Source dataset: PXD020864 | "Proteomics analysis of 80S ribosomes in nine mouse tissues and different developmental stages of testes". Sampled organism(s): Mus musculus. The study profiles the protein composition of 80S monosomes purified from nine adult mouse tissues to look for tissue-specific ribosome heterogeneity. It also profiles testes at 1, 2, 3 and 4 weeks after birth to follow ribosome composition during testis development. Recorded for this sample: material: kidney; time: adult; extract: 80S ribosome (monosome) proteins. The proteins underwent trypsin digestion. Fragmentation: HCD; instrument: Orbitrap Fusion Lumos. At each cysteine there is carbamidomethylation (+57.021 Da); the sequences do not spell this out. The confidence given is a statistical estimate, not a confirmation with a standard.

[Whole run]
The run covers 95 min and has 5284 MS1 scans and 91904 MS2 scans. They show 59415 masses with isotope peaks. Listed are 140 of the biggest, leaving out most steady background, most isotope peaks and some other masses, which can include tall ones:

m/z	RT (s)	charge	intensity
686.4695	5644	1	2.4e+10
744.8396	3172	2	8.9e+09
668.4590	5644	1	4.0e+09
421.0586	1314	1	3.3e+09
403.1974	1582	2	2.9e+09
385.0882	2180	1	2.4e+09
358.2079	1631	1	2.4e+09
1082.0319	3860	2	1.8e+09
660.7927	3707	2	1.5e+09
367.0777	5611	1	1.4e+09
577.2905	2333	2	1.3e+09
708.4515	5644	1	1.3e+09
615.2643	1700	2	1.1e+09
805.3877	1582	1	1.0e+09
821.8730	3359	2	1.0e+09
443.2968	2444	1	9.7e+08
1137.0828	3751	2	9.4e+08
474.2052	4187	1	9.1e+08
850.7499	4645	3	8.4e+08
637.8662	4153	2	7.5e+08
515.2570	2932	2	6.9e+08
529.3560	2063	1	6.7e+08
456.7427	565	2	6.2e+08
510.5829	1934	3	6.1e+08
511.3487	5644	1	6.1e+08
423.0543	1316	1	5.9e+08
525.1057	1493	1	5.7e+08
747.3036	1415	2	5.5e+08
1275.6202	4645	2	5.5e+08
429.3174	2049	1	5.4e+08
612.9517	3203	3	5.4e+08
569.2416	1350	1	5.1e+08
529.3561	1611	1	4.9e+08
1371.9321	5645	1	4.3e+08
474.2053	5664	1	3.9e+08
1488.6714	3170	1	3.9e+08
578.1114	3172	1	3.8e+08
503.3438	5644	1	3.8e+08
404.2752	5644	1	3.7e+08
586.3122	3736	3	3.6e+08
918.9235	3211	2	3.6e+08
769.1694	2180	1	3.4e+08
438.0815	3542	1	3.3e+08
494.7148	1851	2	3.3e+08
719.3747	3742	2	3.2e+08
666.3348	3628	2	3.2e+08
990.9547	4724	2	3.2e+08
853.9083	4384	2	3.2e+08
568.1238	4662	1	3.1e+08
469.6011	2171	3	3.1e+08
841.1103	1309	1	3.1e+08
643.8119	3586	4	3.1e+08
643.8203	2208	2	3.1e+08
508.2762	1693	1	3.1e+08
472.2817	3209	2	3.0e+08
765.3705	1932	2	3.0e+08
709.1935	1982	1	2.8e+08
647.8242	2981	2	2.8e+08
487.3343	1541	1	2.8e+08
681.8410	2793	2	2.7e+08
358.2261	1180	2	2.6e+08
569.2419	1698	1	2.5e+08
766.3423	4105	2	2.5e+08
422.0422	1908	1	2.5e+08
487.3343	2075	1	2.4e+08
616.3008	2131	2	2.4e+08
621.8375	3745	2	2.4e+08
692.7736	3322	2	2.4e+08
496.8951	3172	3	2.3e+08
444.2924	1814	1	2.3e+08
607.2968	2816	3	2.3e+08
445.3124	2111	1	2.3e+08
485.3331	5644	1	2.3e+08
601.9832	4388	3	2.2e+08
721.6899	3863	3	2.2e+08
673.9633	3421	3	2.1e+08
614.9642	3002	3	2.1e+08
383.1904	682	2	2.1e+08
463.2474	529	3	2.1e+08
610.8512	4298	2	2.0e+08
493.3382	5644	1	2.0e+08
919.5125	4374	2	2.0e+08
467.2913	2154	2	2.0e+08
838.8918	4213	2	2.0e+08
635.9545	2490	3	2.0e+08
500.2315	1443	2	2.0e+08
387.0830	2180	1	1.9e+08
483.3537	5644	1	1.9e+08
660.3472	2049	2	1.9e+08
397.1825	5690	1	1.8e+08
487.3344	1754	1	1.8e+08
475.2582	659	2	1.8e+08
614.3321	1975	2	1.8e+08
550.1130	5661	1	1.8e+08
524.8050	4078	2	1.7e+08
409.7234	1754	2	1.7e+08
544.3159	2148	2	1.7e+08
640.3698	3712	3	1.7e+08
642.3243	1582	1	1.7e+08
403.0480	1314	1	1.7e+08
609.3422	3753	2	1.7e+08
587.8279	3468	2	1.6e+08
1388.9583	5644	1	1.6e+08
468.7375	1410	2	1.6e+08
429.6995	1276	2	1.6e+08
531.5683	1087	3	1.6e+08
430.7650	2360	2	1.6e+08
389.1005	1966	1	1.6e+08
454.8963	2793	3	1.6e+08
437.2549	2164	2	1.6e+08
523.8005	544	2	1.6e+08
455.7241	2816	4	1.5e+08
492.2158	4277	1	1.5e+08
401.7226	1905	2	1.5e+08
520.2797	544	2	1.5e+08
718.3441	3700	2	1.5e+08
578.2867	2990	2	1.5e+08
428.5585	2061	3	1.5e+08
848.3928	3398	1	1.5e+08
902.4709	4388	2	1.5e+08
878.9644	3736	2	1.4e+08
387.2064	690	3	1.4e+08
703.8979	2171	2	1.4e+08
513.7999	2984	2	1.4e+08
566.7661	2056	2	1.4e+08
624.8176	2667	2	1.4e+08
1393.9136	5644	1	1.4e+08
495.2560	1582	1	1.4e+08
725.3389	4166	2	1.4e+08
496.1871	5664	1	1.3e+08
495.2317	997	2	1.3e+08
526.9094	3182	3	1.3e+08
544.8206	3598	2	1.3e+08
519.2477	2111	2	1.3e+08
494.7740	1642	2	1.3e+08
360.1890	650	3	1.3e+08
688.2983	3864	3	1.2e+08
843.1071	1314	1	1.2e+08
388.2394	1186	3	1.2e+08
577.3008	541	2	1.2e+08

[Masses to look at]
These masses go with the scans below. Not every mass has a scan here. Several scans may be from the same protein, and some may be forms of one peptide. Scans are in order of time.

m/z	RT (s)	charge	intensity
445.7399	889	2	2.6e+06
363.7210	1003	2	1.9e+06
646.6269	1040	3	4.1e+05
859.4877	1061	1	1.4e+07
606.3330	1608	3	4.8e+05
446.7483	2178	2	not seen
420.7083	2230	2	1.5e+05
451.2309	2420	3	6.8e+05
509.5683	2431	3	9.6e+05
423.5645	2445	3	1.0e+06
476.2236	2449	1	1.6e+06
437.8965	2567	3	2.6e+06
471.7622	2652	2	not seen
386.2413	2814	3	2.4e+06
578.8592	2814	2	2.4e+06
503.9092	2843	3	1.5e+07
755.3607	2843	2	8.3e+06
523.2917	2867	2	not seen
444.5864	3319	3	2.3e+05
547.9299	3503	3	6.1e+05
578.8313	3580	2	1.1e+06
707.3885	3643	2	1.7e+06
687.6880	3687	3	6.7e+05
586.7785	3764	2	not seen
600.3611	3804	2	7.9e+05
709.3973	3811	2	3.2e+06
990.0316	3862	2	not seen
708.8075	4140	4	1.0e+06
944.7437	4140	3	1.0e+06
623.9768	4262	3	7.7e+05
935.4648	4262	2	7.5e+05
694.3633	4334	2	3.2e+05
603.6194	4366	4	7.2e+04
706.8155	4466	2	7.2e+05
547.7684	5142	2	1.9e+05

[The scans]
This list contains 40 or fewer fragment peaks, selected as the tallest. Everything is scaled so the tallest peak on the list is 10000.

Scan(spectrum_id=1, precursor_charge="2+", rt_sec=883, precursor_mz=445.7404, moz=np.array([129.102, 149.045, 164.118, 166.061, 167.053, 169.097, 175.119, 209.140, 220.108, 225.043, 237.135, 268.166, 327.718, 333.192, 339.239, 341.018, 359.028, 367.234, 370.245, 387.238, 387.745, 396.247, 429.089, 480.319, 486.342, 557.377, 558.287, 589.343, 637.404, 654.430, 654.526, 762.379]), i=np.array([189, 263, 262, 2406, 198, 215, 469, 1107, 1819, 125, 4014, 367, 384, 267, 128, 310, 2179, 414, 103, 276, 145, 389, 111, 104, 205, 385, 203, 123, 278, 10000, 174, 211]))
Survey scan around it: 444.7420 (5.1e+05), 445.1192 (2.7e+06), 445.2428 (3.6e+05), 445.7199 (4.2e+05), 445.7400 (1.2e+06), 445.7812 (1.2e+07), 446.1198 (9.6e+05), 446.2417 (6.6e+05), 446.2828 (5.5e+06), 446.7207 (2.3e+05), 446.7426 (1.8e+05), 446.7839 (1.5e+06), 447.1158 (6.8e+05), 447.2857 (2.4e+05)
Peak annotations: 129.10 (y1-H2O+) | 169.10 (b2-NH3+) | 333.19 (y2+) | 558.29 (b6+) | 762.38 (y7+)
Best match: KGISGDWK
How sure: 80%
Competing matches: KGTVGDWK, probability 10%

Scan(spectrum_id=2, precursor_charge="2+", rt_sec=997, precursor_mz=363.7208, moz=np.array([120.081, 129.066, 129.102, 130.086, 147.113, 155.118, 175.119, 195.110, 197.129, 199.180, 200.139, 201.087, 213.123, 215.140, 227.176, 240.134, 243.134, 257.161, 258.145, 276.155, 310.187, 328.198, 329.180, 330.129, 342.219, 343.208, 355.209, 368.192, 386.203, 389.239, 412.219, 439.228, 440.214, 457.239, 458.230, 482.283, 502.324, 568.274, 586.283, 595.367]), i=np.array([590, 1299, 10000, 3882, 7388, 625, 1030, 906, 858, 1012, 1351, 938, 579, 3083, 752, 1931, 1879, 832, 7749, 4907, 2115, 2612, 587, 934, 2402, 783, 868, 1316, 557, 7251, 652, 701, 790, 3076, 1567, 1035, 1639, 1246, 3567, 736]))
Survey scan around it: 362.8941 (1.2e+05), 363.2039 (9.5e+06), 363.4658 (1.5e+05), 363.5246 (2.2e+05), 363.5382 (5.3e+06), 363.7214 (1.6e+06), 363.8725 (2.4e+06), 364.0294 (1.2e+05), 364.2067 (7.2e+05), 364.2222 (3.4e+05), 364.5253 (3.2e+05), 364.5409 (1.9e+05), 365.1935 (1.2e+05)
Peak annotations: 129.07 (b2+) | 175.12 (y1+) | 200.14 (a3+) | 328.20 (y6++) | 343.21 (y3+) | 355.21 (precursor-NH3++) | 482.28 (y4-NH3+)
Best match: AGVRAPR
How sure: 90%

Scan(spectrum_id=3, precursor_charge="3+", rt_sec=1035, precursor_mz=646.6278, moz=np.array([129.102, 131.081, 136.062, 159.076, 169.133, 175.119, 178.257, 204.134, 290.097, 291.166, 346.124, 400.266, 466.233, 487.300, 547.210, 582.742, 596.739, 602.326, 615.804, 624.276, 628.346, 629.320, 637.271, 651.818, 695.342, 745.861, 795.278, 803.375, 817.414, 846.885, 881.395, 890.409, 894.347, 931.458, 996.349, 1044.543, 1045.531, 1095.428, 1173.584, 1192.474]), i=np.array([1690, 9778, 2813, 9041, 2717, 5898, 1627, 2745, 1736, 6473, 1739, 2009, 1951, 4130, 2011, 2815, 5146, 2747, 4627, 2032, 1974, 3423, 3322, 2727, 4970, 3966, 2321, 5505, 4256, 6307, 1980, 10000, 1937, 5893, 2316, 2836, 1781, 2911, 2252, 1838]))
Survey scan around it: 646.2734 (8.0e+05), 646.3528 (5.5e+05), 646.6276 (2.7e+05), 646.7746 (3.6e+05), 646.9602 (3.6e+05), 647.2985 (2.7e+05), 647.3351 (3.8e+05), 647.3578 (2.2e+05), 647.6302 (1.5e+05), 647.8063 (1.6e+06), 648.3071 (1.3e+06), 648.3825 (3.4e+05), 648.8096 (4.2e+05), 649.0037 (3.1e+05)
Peak annotations: 131.08 (a2+) | 159.08 (b2+) | 175.12 (y1+) | 290.10 (internal SSD) | 346.12 (internal SEE) | 400.27 (y3+) | 466.23 (y8++) | 487.30 (y4+) | 602.33 (y5+) | 651.82 (y11++) | 695.34 (y12++) | 745.86 (y13++) | 803.38 (y14++) | 817.41 (y7+) | 846.89 (y15++) | 881.40 (y16-H2O++) | 890.41 (y16++) | 931.46 (y8+) | 1044.54 (y9+) | 1173.58 (y10+)
Best match: SASSDTSEELNSQDSPKR
How sure: 99%

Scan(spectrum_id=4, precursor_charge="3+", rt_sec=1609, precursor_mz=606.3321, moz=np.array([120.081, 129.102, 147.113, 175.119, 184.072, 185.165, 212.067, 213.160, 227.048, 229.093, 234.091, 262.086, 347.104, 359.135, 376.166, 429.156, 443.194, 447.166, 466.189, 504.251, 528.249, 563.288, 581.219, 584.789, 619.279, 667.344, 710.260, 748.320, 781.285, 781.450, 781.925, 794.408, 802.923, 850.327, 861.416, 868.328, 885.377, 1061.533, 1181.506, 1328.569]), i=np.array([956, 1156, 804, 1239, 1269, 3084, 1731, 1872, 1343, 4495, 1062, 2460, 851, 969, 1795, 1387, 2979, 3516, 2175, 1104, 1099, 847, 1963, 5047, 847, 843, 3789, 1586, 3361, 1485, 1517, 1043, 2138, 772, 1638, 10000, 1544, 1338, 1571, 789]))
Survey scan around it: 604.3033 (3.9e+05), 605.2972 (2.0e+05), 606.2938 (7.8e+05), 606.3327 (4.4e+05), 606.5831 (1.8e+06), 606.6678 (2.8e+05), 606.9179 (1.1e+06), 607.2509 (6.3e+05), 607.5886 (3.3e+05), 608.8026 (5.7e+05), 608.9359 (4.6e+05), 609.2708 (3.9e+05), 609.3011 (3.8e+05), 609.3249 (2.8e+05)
Peak annotations: 175.12 (y1+) | 185.17 (a2+) | 213.16 (b2+) | 504.25 (y5+) | 667.34 (y13++) | 794.41 (y16-NH3++) | 802.92 (y16++) | 861.42 (y9+) | 1061.53 (y11+)
Best match: VLATVTK[Carbamyl]TVGGDKNGGTR
How sure: 40%

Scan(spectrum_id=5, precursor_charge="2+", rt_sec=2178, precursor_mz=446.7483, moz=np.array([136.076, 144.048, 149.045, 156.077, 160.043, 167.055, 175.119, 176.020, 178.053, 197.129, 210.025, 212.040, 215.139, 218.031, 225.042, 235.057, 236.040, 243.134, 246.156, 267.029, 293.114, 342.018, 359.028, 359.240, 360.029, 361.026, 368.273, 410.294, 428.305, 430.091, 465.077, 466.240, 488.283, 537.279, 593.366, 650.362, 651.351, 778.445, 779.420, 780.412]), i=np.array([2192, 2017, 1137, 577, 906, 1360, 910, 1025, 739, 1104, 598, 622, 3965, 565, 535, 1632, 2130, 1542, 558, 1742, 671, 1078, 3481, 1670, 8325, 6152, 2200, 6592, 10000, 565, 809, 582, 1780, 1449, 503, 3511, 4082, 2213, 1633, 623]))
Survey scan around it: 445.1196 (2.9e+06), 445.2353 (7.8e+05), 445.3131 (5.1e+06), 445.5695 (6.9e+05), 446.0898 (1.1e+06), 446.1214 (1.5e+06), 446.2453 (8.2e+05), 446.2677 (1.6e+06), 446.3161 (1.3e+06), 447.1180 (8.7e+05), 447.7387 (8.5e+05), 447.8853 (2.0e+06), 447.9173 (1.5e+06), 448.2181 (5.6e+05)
Peak annotations: 136.08 (imm(Y)) | 175.12 (y1+) | 215.14 (a2+) | 243.13 (b2+) | 466.24 (y3+) | 537.28 (y4+) | 650.36 (y5+)
Best match: LELAQYR
How sure: 85%

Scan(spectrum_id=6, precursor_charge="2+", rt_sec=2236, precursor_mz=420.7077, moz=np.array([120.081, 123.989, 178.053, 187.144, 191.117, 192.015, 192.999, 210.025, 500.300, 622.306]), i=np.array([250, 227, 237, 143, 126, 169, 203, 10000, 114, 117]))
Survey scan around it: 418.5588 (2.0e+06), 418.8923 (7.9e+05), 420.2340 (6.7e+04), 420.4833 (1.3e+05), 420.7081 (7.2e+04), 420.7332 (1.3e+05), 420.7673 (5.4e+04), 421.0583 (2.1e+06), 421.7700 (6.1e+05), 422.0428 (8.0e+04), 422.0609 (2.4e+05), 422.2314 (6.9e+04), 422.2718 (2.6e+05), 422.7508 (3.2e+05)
Peak annotations: 120.08 (imm(F)) | 191.12 (a2+) | 622.31 (y5+)
Best match: AFLACMK
How sure: 60%

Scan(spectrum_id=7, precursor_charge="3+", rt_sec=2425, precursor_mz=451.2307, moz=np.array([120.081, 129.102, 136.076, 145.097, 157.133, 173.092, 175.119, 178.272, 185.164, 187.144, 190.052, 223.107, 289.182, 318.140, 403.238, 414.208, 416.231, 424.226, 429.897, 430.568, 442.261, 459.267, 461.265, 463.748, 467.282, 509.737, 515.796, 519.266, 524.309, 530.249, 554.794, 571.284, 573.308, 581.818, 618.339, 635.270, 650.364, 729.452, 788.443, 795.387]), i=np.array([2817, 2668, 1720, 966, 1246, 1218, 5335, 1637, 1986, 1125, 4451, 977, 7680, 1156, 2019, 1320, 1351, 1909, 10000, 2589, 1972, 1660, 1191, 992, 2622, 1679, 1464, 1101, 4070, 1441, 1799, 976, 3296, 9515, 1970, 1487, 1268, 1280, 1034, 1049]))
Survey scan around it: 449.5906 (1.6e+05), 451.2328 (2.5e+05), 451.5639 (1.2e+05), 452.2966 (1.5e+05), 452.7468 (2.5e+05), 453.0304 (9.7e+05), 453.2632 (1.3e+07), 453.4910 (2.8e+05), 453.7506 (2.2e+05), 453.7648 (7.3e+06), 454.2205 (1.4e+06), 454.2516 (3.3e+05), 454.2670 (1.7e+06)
Peak annotations: 120.08 (imm(F)) | 175.12 (y1+) | 190.05 (b1+) | 289.18 (y4++) | 403.24 (y6++) | 429.90 (precursor-CH4SO+++) | 461.27 (y3-NH3+) | 467.28 (y7++) | 515.80 (y8-NH3++) | 524.31 (y8++) | 573.31 (y9-NH3++) | 581.82 (y9++) | 788.44 (y6-NH3+)
Best match: [Acetyl]-M[Oxidation]DNKLDVFRR
How sure: 99%

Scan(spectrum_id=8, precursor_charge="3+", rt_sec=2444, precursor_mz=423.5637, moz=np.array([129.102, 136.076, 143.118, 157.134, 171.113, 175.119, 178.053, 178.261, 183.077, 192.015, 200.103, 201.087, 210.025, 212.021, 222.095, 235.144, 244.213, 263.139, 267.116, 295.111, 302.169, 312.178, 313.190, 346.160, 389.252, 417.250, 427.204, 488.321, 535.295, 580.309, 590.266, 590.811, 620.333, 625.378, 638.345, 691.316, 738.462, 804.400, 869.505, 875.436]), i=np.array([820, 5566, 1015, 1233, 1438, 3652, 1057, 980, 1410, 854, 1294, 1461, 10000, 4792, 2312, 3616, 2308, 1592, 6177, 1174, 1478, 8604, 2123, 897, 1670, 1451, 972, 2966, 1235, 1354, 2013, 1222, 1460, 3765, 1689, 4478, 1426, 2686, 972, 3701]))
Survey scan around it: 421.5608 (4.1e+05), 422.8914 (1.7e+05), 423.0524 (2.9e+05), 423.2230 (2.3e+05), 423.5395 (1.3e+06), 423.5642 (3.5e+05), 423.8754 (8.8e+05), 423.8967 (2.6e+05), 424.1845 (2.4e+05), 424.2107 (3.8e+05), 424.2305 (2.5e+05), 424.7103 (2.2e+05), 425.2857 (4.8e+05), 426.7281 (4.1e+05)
Peak annotations: 175.12 (y1+) | 183.08 (b2-NH3+) | 200.10 (b2+) | 313.19 (y5++) | 389.25 (y3+) | 488.32 (y4+) | 535.30 (y9++) | 590.81 (y10-NH3++) | 625.38 (y5+) | 738.46 (y6+) | 869.51 (y7+)
Best match: AQAEMLHVLTR
How sure: 99%

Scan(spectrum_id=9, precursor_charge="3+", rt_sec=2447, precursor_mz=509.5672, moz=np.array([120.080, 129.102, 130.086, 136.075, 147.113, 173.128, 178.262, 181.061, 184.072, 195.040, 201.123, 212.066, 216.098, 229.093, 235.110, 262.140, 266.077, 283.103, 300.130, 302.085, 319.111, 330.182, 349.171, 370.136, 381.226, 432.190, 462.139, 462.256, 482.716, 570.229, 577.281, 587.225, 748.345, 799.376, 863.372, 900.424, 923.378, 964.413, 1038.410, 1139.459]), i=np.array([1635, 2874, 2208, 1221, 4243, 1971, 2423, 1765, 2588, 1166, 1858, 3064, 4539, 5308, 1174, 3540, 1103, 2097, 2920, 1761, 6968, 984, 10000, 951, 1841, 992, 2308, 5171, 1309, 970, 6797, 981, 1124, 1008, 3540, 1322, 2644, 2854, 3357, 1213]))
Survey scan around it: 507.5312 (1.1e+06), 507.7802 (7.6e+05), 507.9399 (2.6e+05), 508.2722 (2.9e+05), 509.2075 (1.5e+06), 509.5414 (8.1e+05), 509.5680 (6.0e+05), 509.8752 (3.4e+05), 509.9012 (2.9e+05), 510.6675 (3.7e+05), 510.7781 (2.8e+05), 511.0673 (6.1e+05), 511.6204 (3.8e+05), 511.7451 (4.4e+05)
Peak annotations: 120.08 (imm(F)) | 129.10 (y1-H2O+) | 130.09 (y1-NH3+) | 136.08 (imm(Y)) | 147.11 (y1+) | 216.10 (b2+) | 381.23 (y3+) | 432.19 (y7++) | 482.72 (y8++) | 748.35 (y6+) | 799.38 (y7-CH4SO+) | 863.37 (y7+) | 900.42 (y8-CH4SO+) | 964.41 (y8+)
Best match: SQFSLTN[Deamidated]GM[Oxidation]YPHK
How sure: 99%

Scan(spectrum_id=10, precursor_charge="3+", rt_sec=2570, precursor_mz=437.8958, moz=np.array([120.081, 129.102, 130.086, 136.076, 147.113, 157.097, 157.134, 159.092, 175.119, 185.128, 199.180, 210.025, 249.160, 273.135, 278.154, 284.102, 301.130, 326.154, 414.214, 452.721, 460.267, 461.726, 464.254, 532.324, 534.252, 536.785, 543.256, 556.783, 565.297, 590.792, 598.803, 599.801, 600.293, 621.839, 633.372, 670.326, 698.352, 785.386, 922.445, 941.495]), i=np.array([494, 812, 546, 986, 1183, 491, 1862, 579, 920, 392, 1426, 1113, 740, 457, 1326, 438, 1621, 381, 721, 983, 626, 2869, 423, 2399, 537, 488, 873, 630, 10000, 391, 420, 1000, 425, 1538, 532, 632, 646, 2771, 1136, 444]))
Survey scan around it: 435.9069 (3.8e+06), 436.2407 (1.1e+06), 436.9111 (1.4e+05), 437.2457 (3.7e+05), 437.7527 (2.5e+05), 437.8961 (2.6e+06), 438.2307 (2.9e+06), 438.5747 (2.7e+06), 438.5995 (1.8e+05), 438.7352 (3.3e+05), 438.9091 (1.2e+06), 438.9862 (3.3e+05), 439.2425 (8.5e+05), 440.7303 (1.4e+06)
Peak annotations: 120.08 (imm(F)) | 129.10 (y1-H2O+) | 130.09 (y1-NH3+) | 136.08 (imm(Y)) | 147.11 (y1+) | 199.18 (a2+) | 278.15 (y2+) | 414.21 (internal LYH) | 452.72 (y8-H2O++) | 461.73 (y8++) | 464.25 (y4+) | 534.25 (y9-H2O++) | 543.26 (y9++) | 590.79 (y10-H2O++) | 599.80 (y10++) | 698.35 (y6+) | 785.39 (y7+) | 922.45 (y8+)
Best match: ILYHSSFSVMK
How sure: 99%

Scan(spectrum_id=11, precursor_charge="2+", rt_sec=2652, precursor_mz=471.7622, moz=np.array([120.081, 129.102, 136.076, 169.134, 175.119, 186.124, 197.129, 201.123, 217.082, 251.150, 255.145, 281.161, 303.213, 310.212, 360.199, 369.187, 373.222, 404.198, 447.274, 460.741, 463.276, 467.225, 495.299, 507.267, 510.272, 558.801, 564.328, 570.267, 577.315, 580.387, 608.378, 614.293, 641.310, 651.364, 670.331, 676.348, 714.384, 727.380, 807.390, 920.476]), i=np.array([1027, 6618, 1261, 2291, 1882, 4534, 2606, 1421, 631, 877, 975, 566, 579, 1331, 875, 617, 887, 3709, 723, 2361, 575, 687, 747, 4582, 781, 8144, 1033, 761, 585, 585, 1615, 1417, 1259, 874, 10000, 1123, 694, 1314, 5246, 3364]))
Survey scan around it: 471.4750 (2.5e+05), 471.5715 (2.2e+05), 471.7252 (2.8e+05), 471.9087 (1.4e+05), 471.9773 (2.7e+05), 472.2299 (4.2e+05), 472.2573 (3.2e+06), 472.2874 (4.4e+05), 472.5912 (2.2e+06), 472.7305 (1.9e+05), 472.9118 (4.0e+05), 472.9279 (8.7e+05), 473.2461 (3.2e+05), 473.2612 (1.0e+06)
Peak annotations: nothing assigned
Best match: unassigned

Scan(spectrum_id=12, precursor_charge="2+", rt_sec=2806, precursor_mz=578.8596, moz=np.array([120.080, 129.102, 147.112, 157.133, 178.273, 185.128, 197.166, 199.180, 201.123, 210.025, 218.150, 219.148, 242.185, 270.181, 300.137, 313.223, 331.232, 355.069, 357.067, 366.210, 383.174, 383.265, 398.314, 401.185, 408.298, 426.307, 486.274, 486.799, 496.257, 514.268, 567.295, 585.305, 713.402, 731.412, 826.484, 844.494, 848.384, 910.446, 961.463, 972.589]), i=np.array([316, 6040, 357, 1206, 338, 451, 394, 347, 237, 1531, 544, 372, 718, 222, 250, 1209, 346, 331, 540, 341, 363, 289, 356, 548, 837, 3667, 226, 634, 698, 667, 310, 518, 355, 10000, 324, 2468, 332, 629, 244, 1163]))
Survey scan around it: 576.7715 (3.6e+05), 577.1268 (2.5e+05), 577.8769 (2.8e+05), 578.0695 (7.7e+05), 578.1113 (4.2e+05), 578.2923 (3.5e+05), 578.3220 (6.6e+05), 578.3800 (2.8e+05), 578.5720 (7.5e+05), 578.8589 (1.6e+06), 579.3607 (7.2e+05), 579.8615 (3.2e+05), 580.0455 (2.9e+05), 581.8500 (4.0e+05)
Peak annotations: 129.10 (y1-H2O+) | 147.11 (y1+) | 157.13 (a2+) | 185.13 (b2+) | 201.12 (y2-NH3+) | 218.15 (y2+) | 242.19 (internal LK) | 300.14 (internal PAM) | 313.22 (b3+) | 331.23 (y3+) | 366.21 (y7++) | 398.31 (a4+) | 401.19 (internal PAMT) | 408.30 (b4-H2O+) | 426.31 (b4+) | 486.80 (y9++) | 514.27 (internal PAMTI) | 585.31 (internal PAMTIA) | 713.40 (y7-H2O+) | 731.41 (y7+) | 826.48 (b8+) | 844.49 (y8+) | 972.59 (y9+)
Best match: ALKIPAMTIAK
How sure: 99%

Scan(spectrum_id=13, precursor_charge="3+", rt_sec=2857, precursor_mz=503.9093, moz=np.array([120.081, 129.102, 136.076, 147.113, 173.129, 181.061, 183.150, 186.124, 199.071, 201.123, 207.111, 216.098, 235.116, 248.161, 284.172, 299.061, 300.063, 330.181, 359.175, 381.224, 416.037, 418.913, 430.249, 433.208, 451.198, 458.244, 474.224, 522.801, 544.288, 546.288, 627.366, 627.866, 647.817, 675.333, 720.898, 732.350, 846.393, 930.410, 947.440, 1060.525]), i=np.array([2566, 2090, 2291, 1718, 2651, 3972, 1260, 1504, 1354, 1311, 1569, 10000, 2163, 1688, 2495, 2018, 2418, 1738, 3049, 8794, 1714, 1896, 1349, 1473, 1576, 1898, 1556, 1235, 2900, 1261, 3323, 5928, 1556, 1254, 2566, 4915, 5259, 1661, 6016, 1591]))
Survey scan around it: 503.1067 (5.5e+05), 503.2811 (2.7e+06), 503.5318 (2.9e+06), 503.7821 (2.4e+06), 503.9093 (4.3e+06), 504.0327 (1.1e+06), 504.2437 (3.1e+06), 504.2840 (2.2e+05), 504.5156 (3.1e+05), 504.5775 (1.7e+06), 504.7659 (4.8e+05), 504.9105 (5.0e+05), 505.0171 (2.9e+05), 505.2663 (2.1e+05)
Against scan 9, the neutral mass is about 16.97 Da lighter. The peaks in common include scan 9's b2+, y1+ and y3+. Moved by the same mass, divided by the ion's charge: that scan's y7+ to 846.39, y8+ to 947.44, y8++ to 474.22.
Peak annotations: 120.08 (imm(F)) | 129.10 (y1-H2O+) | 136.08 (imm(Y)) | 147.11 (y1+) | 173.13 (internal SL-CO) | 199.07 (b2-NH3+) | 201.12 (internal SL) | 216.10 (b2+) | 284.17 (y2+) | 381.22 (y3+) | 474.22 (y8++) | 544.29 (y4+) | 647.82 (y11++) | 675.33 (y5+) | 732.35 (y6+) | 846.39 (y7+) | 930.41 (y8-NH3+) | 947.44 (y8+) | 1060.53 (y9+)
Best match: SQFSLTNGMYPHK
How sure: 99%

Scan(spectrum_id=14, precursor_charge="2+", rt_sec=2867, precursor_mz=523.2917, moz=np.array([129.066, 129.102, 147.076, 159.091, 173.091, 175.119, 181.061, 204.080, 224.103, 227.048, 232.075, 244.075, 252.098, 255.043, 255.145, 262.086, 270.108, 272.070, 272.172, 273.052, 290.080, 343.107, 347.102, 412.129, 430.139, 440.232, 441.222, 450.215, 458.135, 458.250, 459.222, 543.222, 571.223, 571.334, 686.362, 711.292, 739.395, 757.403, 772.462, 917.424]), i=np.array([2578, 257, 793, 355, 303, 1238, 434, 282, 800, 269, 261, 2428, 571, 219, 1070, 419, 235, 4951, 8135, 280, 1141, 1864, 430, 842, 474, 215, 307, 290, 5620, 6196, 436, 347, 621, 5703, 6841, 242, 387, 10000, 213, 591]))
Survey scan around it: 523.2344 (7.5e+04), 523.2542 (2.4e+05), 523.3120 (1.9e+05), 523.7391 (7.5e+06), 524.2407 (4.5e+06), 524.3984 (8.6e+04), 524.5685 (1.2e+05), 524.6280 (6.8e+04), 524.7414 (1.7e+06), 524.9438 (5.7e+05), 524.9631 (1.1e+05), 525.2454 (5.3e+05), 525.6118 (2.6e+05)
Peak annotations: nothing assigned
Best match: unassigned

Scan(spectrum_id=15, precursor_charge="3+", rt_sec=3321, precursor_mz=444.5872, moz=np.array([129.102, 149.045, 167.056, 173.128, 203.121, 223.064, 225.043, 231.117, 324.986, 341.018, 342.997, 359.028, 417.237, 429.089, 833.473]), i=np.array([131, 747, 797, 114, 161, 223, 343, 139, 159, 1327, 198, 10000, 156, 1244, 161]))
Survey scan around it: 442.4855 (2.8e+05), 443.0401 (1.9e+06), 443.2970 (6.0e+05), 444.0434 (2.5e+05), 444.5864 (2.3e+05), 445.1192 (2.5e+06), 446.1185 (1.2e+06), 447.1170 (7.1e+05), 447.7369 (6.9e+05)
Peak annotations: 129.10 (y1-H2O+) | 417.24 (y7++) | 833.47 (y7+)
Best match: NAITVPFKAWGK
How sure: 60%

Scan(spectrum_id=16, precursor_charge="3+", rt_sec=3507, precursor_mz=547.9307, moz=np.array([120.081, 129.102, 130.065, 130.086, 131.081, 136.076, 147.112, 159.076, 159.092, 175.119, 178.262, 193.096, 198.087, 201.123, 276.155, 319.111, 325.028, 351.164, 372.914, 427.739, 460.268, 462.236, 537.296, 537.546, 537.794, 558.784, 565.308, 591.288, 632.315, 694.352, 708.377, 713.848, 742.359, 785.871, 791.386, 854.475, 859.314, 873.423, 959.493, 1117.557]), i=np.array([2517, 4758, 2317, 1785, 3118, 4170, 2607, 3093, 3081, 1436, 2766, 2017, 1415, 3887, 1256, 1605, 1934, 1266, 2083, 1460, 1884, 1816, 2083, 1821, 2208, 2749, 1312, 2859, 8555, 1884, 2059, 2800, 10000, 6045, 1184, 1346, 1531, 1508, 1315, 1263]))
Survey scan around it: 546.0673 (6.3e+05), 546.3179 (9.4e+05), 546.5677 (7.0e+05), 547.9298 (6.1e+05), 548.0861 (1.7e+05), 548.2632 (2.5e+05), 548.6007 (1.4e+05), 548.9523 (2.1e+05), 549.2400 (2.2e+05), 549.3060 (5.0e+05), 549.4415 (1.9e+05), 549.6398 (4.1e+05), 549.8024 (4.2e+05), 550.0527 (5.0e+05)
Peak annotations: 120.08 (imm(F)) | 129.10 (y1-H2O+) | 130.09 (y1-NH3+) | 131.08 (a2+) | 136.08 (imm(Y)) | 147.11 (y1+) | 159.08 (b2+) | 159.09 (imm(W)) | 198.09 (b3-H2O+) | 276.16 (y2+) | 462.24 (y3+) | 558.78 (y8++) | 632.32 (y9++) | 713.85 (y10++) | 742.36 (y11++) | 785.87 (y12++) | 873.42 (y6+)
Best match: ASGYFSRPWQWEK
How sure: 99%

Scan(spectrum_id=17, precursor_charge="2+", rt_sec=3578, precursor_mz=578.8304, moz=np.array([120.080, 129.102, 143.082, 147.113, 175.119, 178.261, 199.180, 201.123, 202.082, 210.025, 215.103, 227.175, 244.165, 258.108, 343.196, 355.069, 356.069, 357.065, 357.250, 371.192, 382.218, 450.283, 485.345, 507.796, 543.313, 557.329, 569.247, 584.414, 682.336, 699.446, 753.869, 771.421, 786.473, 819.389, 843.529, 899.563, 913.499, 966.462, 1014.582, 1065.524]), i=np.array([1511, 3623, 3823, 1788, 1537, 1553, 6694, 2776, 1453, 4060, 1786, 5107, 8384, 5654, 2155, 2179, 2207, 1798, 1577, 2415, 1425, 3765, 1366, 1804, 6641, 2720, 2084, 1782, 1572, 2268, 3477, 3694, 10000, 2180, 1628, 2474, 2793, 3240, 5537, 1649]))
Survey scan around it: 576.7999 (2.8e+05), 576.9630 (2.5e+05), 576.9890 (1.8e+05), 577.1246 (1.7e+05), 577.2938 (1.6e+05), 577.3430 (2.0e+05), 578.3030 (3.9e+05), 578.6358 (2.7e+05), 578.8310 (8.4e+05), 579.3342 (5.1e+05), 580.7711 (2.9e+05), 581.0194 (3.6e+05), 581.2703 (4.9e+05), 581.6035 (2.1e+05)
Peak annotations: 129.10 (y1-H2O+) | 143.08 (b1+) | 147.11 (y1+) | 201.12 (internal IS) | 215.10 (internal DV) | 244.17 (y2+) | 258.11 (b2+) | 343.20 (a3+) | 357.25 (y3+) | 371.19 (b3+) | 450.28 (y8++) | 485.35 (y4+) | 507.80 (y9++) | 584.41 (y5+) | 699.45 (y6+) | 786.47 (y7+) | 899.56 (y8+) | 913.50 (b8+) | 1014.58 (y9+)
Best match: [Carbamyl]-VDISDVKIPK
How sure: 80%

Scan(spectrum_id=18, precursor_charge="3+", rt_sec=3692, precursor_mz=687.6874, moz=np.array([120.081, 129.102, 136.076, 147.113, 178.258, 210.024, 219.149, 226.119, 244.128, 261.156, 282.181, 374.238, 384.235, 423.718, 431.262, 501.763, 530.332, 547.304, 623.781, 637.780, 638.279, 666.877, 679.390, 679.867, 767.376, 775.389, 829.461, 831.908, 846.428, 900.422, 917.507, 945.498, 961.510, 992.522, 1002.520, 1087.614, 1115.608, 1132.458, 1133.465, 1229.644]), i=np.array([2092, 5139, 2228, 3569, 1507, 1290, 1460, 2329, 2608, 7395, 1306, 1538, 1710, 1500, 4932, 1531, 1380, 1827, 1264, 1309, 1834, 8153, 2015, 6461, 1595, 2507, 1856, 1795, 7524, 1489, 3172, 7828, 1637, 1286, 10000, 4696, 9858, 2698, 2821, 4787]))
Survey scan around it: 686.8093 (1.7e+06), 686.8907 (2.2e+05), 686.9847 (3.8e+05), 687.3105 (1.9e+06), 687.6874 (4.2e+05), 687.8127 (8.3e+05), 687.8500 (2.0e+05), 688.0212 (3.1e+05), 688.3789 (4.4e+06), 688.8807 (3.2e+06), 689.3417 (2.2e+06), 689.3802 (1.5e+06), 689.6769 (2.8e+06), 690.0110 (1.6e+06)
Peak annotations: 129.10 (y1-H2O+) | 147.11 (y1+) | 282.18 (b3-H2O+) | 767.38 (y14++) | 831.91 (y15++)
Best match: VSLVELCDGQADLASKVEK
How sure: 60%

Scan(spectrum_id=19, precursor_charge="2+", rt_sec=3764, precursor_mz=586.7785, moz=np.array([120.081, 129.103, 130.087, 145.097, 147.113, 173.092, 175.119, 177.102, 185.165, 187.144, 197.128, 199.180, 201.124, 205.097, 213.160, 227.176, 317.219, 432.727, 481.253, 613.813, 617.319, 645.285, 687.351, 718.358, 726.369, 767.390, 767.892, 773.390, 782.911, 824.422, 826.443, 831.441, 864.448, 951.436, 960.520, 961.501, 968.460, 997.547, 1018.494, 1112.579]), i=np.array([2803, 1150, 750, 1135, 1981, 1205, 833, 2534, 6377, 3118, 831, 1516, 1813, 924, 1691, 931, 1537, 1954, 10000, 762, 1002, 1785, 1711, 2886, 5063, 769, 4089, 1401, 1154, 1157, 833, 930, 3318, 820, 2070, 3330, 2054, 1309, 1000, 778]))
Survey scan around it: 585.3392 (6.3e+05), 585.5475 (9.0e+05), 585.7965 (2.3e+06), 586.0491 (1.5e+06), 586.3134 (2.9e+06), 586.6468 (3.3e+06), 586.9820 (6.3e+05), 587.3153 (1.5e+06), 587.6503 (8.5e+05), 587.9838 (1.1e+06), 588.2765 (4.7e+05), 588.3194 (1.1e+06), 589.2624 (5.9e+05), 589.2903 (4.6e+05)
Peak annotations: 120.08 (imm(F)) | 177.10 (a2+) | 205.10 (b2+) | 951.44 (y9-NH3+) | 968.46 (y9+)
Best match: GFGSFRFPSGN
How sure: 35%

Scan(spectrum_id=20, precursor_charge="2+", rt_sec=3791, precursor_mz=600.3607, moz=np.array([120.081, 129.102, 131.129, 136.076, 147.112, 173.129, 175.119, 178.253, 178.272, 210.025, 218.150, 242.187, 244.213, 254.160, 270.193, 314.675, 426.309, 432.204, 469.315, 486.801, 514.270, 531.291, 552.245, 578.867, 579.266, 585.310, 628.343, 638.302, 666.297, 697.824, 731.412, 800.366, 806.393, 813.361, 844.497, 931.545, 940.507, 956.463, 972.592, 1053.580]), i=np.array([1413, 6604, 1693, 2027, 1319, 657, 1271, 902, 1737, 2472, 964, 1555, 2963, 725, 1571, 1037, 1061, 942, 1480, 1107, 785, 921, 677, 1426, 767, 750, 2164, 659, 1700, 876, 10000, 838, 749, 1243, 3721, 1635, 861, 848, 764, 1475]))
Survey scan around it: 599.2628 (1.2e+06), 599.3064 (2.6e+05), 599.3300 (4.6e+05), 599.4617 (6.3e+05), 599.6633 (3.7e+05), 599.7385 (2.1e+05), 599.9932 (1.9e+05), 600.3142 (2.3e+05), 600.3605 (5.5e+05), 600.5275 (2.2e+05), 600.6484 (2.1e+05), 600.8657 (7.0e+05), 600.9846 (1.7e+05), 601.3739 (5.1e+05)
Against scan 12, the neutral mass is about 43.00 Da heavier. Recurring here: scan 12's y1+, y2+, y7+, y8+, y9+ and y9++. Shifted by that mass: scan 12's b4+ to 469.32.
Peak annotations: 129.10 (y1-H2O+) | 147.11 (y1+) | 218.15 (y2+) | 469.32 (b4+) | 486.80 (y9++) | 514.27 (internal PAMTI) | 585.31 (internal PAMTIA) | 731.41 (y7+) | 844.50 (y8+) | 972.59 (y9+)
Best match: [Carbamyl]-ALKIPAMTIAK
How sure: 85%

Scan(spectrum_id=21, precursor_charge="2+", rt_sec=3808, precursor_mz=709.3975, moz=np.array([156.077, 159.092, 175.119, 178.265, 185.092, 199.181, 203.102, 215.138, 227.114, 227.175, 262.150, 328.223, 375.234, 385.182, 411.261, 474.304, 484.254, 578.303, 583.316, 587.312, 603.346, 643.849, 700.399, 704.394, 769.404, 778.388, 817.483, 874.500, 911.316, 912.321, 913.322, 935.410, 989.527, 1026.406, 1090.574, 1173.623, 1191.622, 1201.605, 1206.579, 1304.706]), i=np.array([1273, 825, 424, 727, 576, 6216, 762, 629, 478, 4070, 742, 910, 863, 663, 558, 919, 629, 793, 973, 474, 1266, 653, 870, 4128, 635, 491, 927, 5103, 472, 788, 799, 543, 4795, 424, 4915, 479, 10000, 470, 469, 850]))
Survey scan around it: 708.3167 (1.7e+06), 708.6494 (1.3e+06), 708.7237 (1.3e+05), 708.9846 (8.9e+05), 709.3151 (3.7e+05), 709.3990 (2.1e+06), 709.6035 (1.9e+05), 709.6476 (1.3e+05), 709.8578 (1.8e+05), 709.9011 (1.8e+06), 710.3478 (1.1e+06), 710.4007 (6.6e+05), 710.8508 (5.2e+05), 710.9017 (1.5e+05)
Peak annotations: 175.12 (y1+) | 185.09 (internal TT-H2O) | 199.18 (a2+) | 203.10 (internal TT) | 215.14 (internal LT) | 227.18 (b2+) | 262.15 (y2+) | 328.22 (b3+) | 375.23 (y3+) | 411.26 (b4-H2O+) | 474.30 (y4+) | 587.31 (y11-H2O++) | 603.35 (y5+) | 643.85 (y12-H2O++) | 700.40 (precursor-H2O++) | 704.39 (y6+) | 817.48 (y7+) | 874.50 (y8+) | 989.53 (y9+) | 1090.57 (y10+) | 1191.62 (y11+) | 1304.71 (y12+)
Best match: ILTTDGLTEVISR
How sure: 99%

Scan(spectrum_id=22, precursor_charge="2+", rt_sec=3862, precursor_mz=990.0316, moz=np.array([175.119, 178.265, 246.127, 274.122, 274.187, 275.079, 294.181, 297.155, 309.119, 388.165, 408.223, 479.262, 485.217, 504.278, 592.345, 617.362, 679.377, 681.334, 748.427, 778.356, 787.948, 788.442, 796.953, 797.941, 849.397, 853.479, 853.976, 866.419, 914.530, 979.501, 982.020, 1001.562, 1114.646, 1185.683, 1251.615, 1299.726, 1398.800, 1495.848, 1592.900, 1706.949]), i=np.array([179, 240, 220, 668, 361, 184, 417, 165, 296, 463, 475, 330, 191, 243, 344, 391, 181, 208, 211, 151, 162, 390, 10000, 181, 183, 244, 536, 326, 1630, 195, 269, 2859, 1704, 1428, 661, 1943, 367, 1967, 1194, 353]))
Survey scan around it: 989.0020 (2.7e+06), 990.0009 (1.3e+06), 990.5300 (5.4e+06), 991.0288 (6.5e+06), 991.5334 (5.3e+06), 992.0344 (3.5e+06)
Peak annotations: 175.12 (y1+) | 246.13 (a2+) | 274.12 (b2+) | 853.48 (y16++)
Best match: CIPEEGVLTVLGPDKVPR
How sure: 60%
Apparently also in the isolation window: LCNPPVNAISPTVITEVR (2+, m/z 990.53): 274.19 (y2+) | 388.17 (b3+) | 485.22 (b4+) | 504.28 (y4+) | 617.36 (y5+) | 866.42 (b8+) | 914.53 (y8+) | 979.50 (b9+) | 1001.56 (y9+) | 1114.65 (y10+) | 1185.68 (y11+) | 1299.73 (y12+) | 1398.80 (y13+) | 1495.85 (y14+) | 1592.90 (y15+) | 1706.95 (y16+)

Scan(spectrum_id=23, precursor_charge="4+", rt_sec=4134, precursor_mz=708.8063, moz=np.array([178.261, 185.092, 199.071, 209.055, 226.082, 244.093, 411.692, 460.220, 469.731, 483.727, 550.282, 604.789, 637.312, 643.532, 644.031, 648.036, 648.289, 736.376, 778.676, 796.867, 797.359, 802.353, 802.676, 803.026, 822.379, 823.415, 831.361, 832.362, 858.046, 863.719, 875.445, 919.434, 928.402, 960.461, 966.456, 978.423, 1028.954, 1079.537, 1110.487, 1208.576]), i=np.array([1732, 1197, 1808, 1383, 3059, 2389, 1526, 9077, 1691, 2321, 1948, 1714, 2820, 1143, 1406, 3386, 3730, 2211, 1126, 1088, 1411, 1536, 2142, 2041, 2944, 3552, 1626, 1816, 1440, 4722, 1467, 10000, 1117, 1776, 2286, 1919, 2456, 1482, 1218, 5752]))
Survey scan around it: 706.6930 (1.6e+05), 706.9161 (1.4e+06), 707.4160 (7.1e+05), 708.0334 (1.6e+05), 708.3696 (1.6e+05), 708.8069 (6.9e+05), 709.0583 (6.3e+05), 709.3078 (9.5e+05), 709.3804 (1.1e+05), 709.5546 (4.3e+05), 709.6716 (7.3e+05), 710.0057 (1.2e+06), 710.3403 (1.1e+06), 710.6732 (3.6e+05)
Peak annotations: 226.08 (b2-H2O+) | 244.09 (b2+) | 550.28 (y4+) | 637.31 (y5+) | 648.04 (y22++++) | 648.29 (y22++++ isotope) | 736.38 (y6+) | 778.68 (y19+++) | 796.87 (y13++) | 802.35 (y20+++) | 823.42 (y7+) | 831.36 (y21+++) | 863.72 (y22+++) | 960.46 (y8+) | 978.42 (b9+) | 1028.95 (y17++) | 1110.49 (y18++)
Best match: ENPSANYTTMMKEEMDHSVSPFMR
How sure: 99%

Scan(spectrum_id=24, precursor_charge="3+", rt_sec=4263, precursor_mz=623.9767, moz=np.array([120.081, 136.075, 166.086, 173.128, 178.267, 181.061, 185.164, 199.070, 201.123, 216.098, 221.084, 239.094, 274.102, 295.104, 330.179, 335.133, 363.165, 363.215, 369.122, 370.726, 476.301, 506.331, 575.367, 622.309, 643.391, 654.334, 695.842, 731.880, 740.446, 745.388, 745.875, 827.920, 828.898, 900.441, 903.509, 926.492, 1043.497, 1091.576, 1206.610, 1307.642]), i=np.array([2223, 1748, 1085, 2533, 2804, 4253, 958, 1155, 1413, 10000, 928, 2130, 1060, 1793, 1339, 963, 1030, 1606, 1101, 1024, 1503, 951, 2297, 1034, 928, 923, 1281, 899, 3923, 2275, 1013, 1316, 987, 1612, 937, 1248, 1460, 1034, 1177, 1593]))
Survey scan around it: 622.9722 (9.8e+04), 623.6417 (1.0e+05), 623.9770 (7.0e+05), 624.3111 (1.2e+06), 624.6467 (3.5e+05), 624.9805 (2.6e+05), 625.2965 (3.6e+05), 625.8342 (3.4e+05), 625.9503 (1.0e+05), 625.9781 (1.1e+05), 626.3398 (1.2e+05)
Against scan 9, the neutral mass is about 343.23 Da heavier. Recurring here: scan 9's b2+. Moved by the same mass, divided by the ion's charge: that scan's y6+ to 1091.58 (y9+ here), y7+ to 1206.61 (y10+ here), y8+ to 1307.64 (y11+ here), y8++ to 654.33 (y11++ here).
Peak annotations: 120.08 (imm(F)) | 136.08 (imm(Y)) | 166.09 (y1+) | 173.13 (internal SL-CO) | 199.07 (b2-NH3+) | 201.12 (internal SL) | 216.10 (b2+) | 274.10 (internal TN[Deamidated]G) | 363.17 (b3+) | 363.22 (internal PHK) | 370.73 (y6++) | 476.30 (internal PHKL) | 506.33 (y4+) | 575.37 (internal PHKLV) | 643.39 (y5+) | 654.33 (y11++) | 740.45 (y6+) | 745.39 (y13-H2O++) | 745.88 (y13-NH3++) | 827.92 (y14++) | 903.51 (y7+) | 1091.58 (y9+) | 1206.61 (y10+) | 1307.64 (y11+)
Best match: SQFSLTN[Deamidated]GMYPHKLVF
How sure: 98%

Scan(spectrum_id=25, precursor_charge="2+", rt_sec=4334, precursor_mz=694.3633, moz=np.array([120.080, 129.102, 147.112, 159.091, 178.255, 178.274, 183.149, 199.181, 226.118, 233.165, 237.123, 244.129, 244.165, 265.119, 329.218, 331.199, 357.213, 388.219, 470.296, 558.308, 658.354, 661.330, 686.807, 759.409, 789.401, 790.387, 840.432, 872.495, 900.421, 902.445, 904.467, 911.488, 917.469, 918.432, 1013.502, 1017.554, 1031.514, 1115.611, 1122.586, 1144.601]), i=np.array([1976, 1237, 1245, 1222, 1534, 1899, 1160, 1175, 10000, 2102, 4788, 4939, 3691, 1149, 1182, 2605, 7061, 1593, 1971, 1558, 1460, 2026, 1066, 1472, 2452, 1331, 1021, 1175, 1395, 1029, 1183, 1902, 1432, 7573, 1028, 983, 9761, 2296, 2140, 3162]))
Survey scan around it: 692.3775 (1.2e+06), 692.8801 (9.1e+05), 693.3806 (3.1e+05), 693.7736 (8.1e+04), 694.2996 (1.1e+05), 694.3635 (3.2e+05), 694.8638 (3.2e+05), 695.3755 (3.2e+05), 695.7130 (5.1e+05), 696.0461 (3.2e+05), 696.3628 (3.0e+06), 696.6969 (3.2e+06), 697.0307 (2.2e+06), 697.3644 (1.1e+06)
Peak annotations: 129.10 (y1-H2O+) | 147.11 (y1+) | 159.09 (imm(W)) | 226.12 (b2-H2O+) | 244.13 (b2+) | 244.17 (y2+) | 329.22 (a3+) | 331.20 (y3+) | 357.21 (b3+) | 388.22 (y4+) | 470.30 (b4+) | 661.33 (y6+) | 900.42 (y8-H2O+) | 918.43 (y8+) | 1013.50 (y9-H2O+) | 1031.51 (y9+) | 1144.60 (y10+)
Best match: [Carbamyl]-TVIIEQSWGSPK
How sure: 90%

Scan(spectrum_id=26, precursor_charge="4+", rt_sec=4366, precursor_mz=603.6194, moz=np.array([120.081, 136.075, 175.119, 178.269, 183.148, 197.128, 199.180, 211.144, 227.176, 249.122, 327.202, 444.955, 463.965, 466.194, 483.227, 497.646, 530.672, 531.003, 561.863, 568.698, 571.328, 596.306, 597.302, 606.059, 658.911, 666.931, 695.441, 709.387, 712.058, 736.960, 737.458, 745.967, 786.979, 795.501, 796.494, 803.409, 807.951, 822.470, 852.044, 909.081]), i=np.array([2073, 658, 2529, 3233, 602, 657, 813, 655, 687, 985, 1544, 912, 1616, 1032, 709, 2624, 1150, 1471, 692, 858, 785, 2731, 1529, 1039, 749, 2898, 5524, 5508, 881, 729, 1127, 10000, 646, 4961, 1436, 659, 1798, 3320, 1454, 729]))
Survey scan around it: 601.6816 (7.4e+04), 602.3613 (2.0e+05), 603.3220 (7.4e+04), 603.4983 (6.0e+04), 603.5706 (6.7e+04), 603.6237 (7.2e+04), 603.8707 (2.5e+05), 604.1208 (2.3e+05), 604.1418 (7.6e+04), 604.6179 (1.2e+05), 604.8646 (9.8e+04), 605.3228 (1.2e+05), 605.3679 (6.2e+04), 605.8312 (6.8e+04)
Peak annotations: 175.12 (y1+) | 183.15 (internal PL-CO) | 197.13 (internal VP) | 199.18 (internal LL-CO) | 211.14 (internal PL) | 227.18 (internal LL) | 327.20 (internal VIN) | 444.96 (y11+++) | 463.97 (y12+++) | 466.19 (b5-NH3+) | 497.65 (y13+++) | 530.67 (y14+++) | 531.00 (y14+++ isotope) | 561.86 (y9++) | 596.31 (b6+) | 606.06 (y16+++) | 666.93 (y11++) | 695.44 (y12++) | 709.39 (b7+) | 736.96 (y13-H2O++) | 737.46 (y13-NH3++) | 745.97 (y13++) | 786.98 (y14-NH3++) | 795.50 (y14++) | 822.47 (b8+) | 852.04 (y15++)
Best match: QLD[Dehydrated]SGLLLVTGPLVINRVPLRR
How sure: 20%
Competing matches: QLDS[Dehydrated]GLLLVTGPLVINRVPLRR, probability 20%

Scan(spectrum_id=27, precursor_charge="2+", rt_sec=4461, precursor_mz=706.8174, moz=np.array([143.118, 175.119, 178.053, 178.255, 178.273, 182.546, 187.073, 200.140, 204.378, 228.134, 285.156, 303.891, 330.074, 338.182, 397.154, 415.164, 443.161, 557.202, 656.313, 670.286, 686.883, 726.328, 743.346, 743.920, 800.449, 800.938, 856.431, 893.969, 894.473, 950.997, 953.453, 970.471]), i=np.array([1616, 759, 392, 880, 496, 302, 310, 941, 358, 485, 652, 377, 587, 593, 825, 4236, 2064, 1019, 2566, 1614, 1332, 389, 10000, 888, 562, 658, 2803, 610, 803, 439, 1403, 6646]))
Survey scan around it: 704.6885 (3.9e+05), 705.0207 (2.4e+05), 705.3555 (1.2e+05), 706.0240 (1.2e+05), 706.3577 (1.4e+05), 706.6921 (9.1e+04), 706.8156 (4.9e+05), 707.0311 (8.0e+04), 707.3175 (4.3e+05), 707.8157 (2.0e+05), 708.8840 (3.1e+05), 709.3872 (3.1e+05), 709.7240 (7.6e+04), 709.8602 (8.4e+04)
Peak annotations: 175.12 (y1+) | 338.18 (y2+) | 670.29 (b5+) | 726.33 (y6-NH3+) | 743.35 (y6+)
Best match: HSWQMPNGHYR
How sure: 25%

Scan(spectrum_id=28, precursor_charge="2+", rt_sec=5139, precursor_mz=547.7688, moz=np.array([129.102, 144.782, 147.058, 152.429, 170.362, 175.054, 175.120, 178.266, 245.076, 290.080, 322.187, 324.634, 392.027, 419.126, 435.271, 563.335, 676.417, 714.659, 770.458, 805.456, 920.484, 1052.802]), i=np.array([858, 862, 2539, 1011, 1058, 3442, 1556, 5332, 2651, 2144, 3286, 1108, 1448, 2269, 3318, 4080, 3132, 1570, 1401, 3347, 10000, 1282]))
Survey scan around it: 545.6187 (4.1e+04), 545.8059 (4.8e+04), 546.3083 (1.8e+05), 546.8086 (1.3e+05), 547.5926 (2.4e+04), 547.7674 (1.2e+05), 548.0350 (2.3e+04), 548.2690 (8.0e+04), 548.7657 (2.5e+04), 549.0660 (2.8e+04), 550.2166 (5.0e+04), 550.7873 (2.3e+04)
Peak annotations: 147.06 (a1+) | 175.05 (b1+) | 175.12 (y1+) | 245.08 (internal DE) | 290.08 (b2+) | 322.19 (y2+) | 419.13 (b3+) | 435.27 (y3+) | 563.34 (y4+) | 676.42 (y5+) | 805.46 (y6+) | 920.48 (y7+)
Best match: [Carbamyl]-MDELQLFR
How sure: 90%

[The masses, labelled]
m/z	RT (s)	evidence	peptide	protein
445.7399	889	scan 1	KGISGDWK (uncertain)	Sult1d1 (or a close relative), if the peptide is right
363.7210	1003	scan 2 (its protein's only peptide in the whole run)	AGVRAPR	Poli (rests on one peptide)
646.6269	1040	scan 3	SASSDTSEELNSQDSPKR	Nherf1
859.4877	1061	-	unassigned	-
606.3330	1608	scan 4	VLATVTK[Carbamyl]TVGGDKNGGTR (only a guess)	Rpl6, if the peptide is right
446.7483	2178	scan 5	LELAQYR	Atp5f1a
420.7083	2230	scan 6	AFLACMK (uncertain)	Fam120c, if the peptide is right
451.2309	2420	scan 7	[Acetyl]-M[Oxidation]DNKLDVFRR	Sult1d1
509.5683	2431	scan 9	SQFSLTN[Deamidated]GM[Oxidation]YPHK	Rpl6
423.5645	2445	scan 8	AQAEMLHVLTR	Smpd2
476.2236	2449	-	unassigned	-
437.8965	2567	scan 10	ILYHSSFSVMK	Sult1d1
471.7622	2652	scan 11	unassigned	-
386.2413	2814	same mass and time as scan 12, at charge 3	ALKIPAMTIAK	Hspd1
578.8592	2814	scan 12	ALKIPAMTIAK	Hspd1
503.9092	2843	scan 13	SQFSLTNGMYPHK	Rpl6
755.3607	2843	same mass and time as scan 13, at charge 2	SQFSLTNGMYPHK	Rpl6
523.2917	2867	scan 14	unassigned	-
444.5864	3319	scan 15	NAITVPFKAWGK (uncertain)	Purb, if the peptide is right
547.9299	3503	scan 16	ASGYFSRPWQWEK	Rbbp9
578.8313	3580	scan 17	[Carbamyl]-VDISDVKIPK (uncertain)	Rpl6, if the peptide is right
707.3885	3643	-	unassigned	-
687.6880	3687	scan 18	VSLVELCDGQADLASKVEK (uncertain)	Fam120c, if the peptide is right
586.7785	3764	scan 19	GFGSFRFPSGN (only a guess)	Vcp, if the peptide is right
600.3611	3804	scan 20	[Carbamyl]-ALKIPAMTIAK	Hspd1
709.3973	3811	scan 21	ILTTDGLTEVISR	Mrps21
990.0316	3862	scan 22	CIPEEGVLTVLGPDKVPR (uncertain)	Kmo, if the peptide is right
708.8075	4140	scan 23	ENPSANYTTMMKEEMDHSVSPFMR	Sult1d1
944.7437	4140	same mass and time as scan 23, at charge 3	ENPSANYTTMMKEEMDHSVSPFMR	Sult1d1
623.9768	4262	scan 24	SQFSLTN[Deamidated]GMYPHKLVF	Rpl6
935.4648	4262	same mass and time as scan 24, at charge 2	SQFSLTN[Deamidated]GMYPHKLVF	Rpl6
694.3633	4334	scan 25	[Carbamyl]-TVIIEQSWGSPK	Hspd1
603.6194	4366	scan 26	QLD[Dehydrated]SGLLLVTGPLVINRVPLRR (only a guess)	Rpl6, if the peptide is right
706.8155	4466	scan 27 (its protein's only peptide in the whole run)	HSWQMPNGHYR (only a guess)	Cacna1e, if the peptide is right (rests on one peptide)
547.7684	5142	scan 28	[Carbamyl]-MDELQLFR	Vcp

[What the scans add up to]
- Scans 7, 10 and 23: 3 peptides of Sulfotransferase 1 family member D1 (Sult1d1, Q3UZZ6). These scans cover residues 1-10 and 223-257 of its 295 residues. Scan 1 may belong here too.
- Scans 9, 13 and 24: 2 peptides of Large ribosomal subunit protein eL6 (Rpl6, P47911). These scans cover residues 281-296 of its 296 residues. Scans 4, 17 and 26 may belong here too.
- Scans 12, 20 and 25: 2 peptides of 60 kDa heat shock protein, mitochondrial (Hspd1, P63038). These scans cover residues 61-72 and 471-481 of its 573 residues.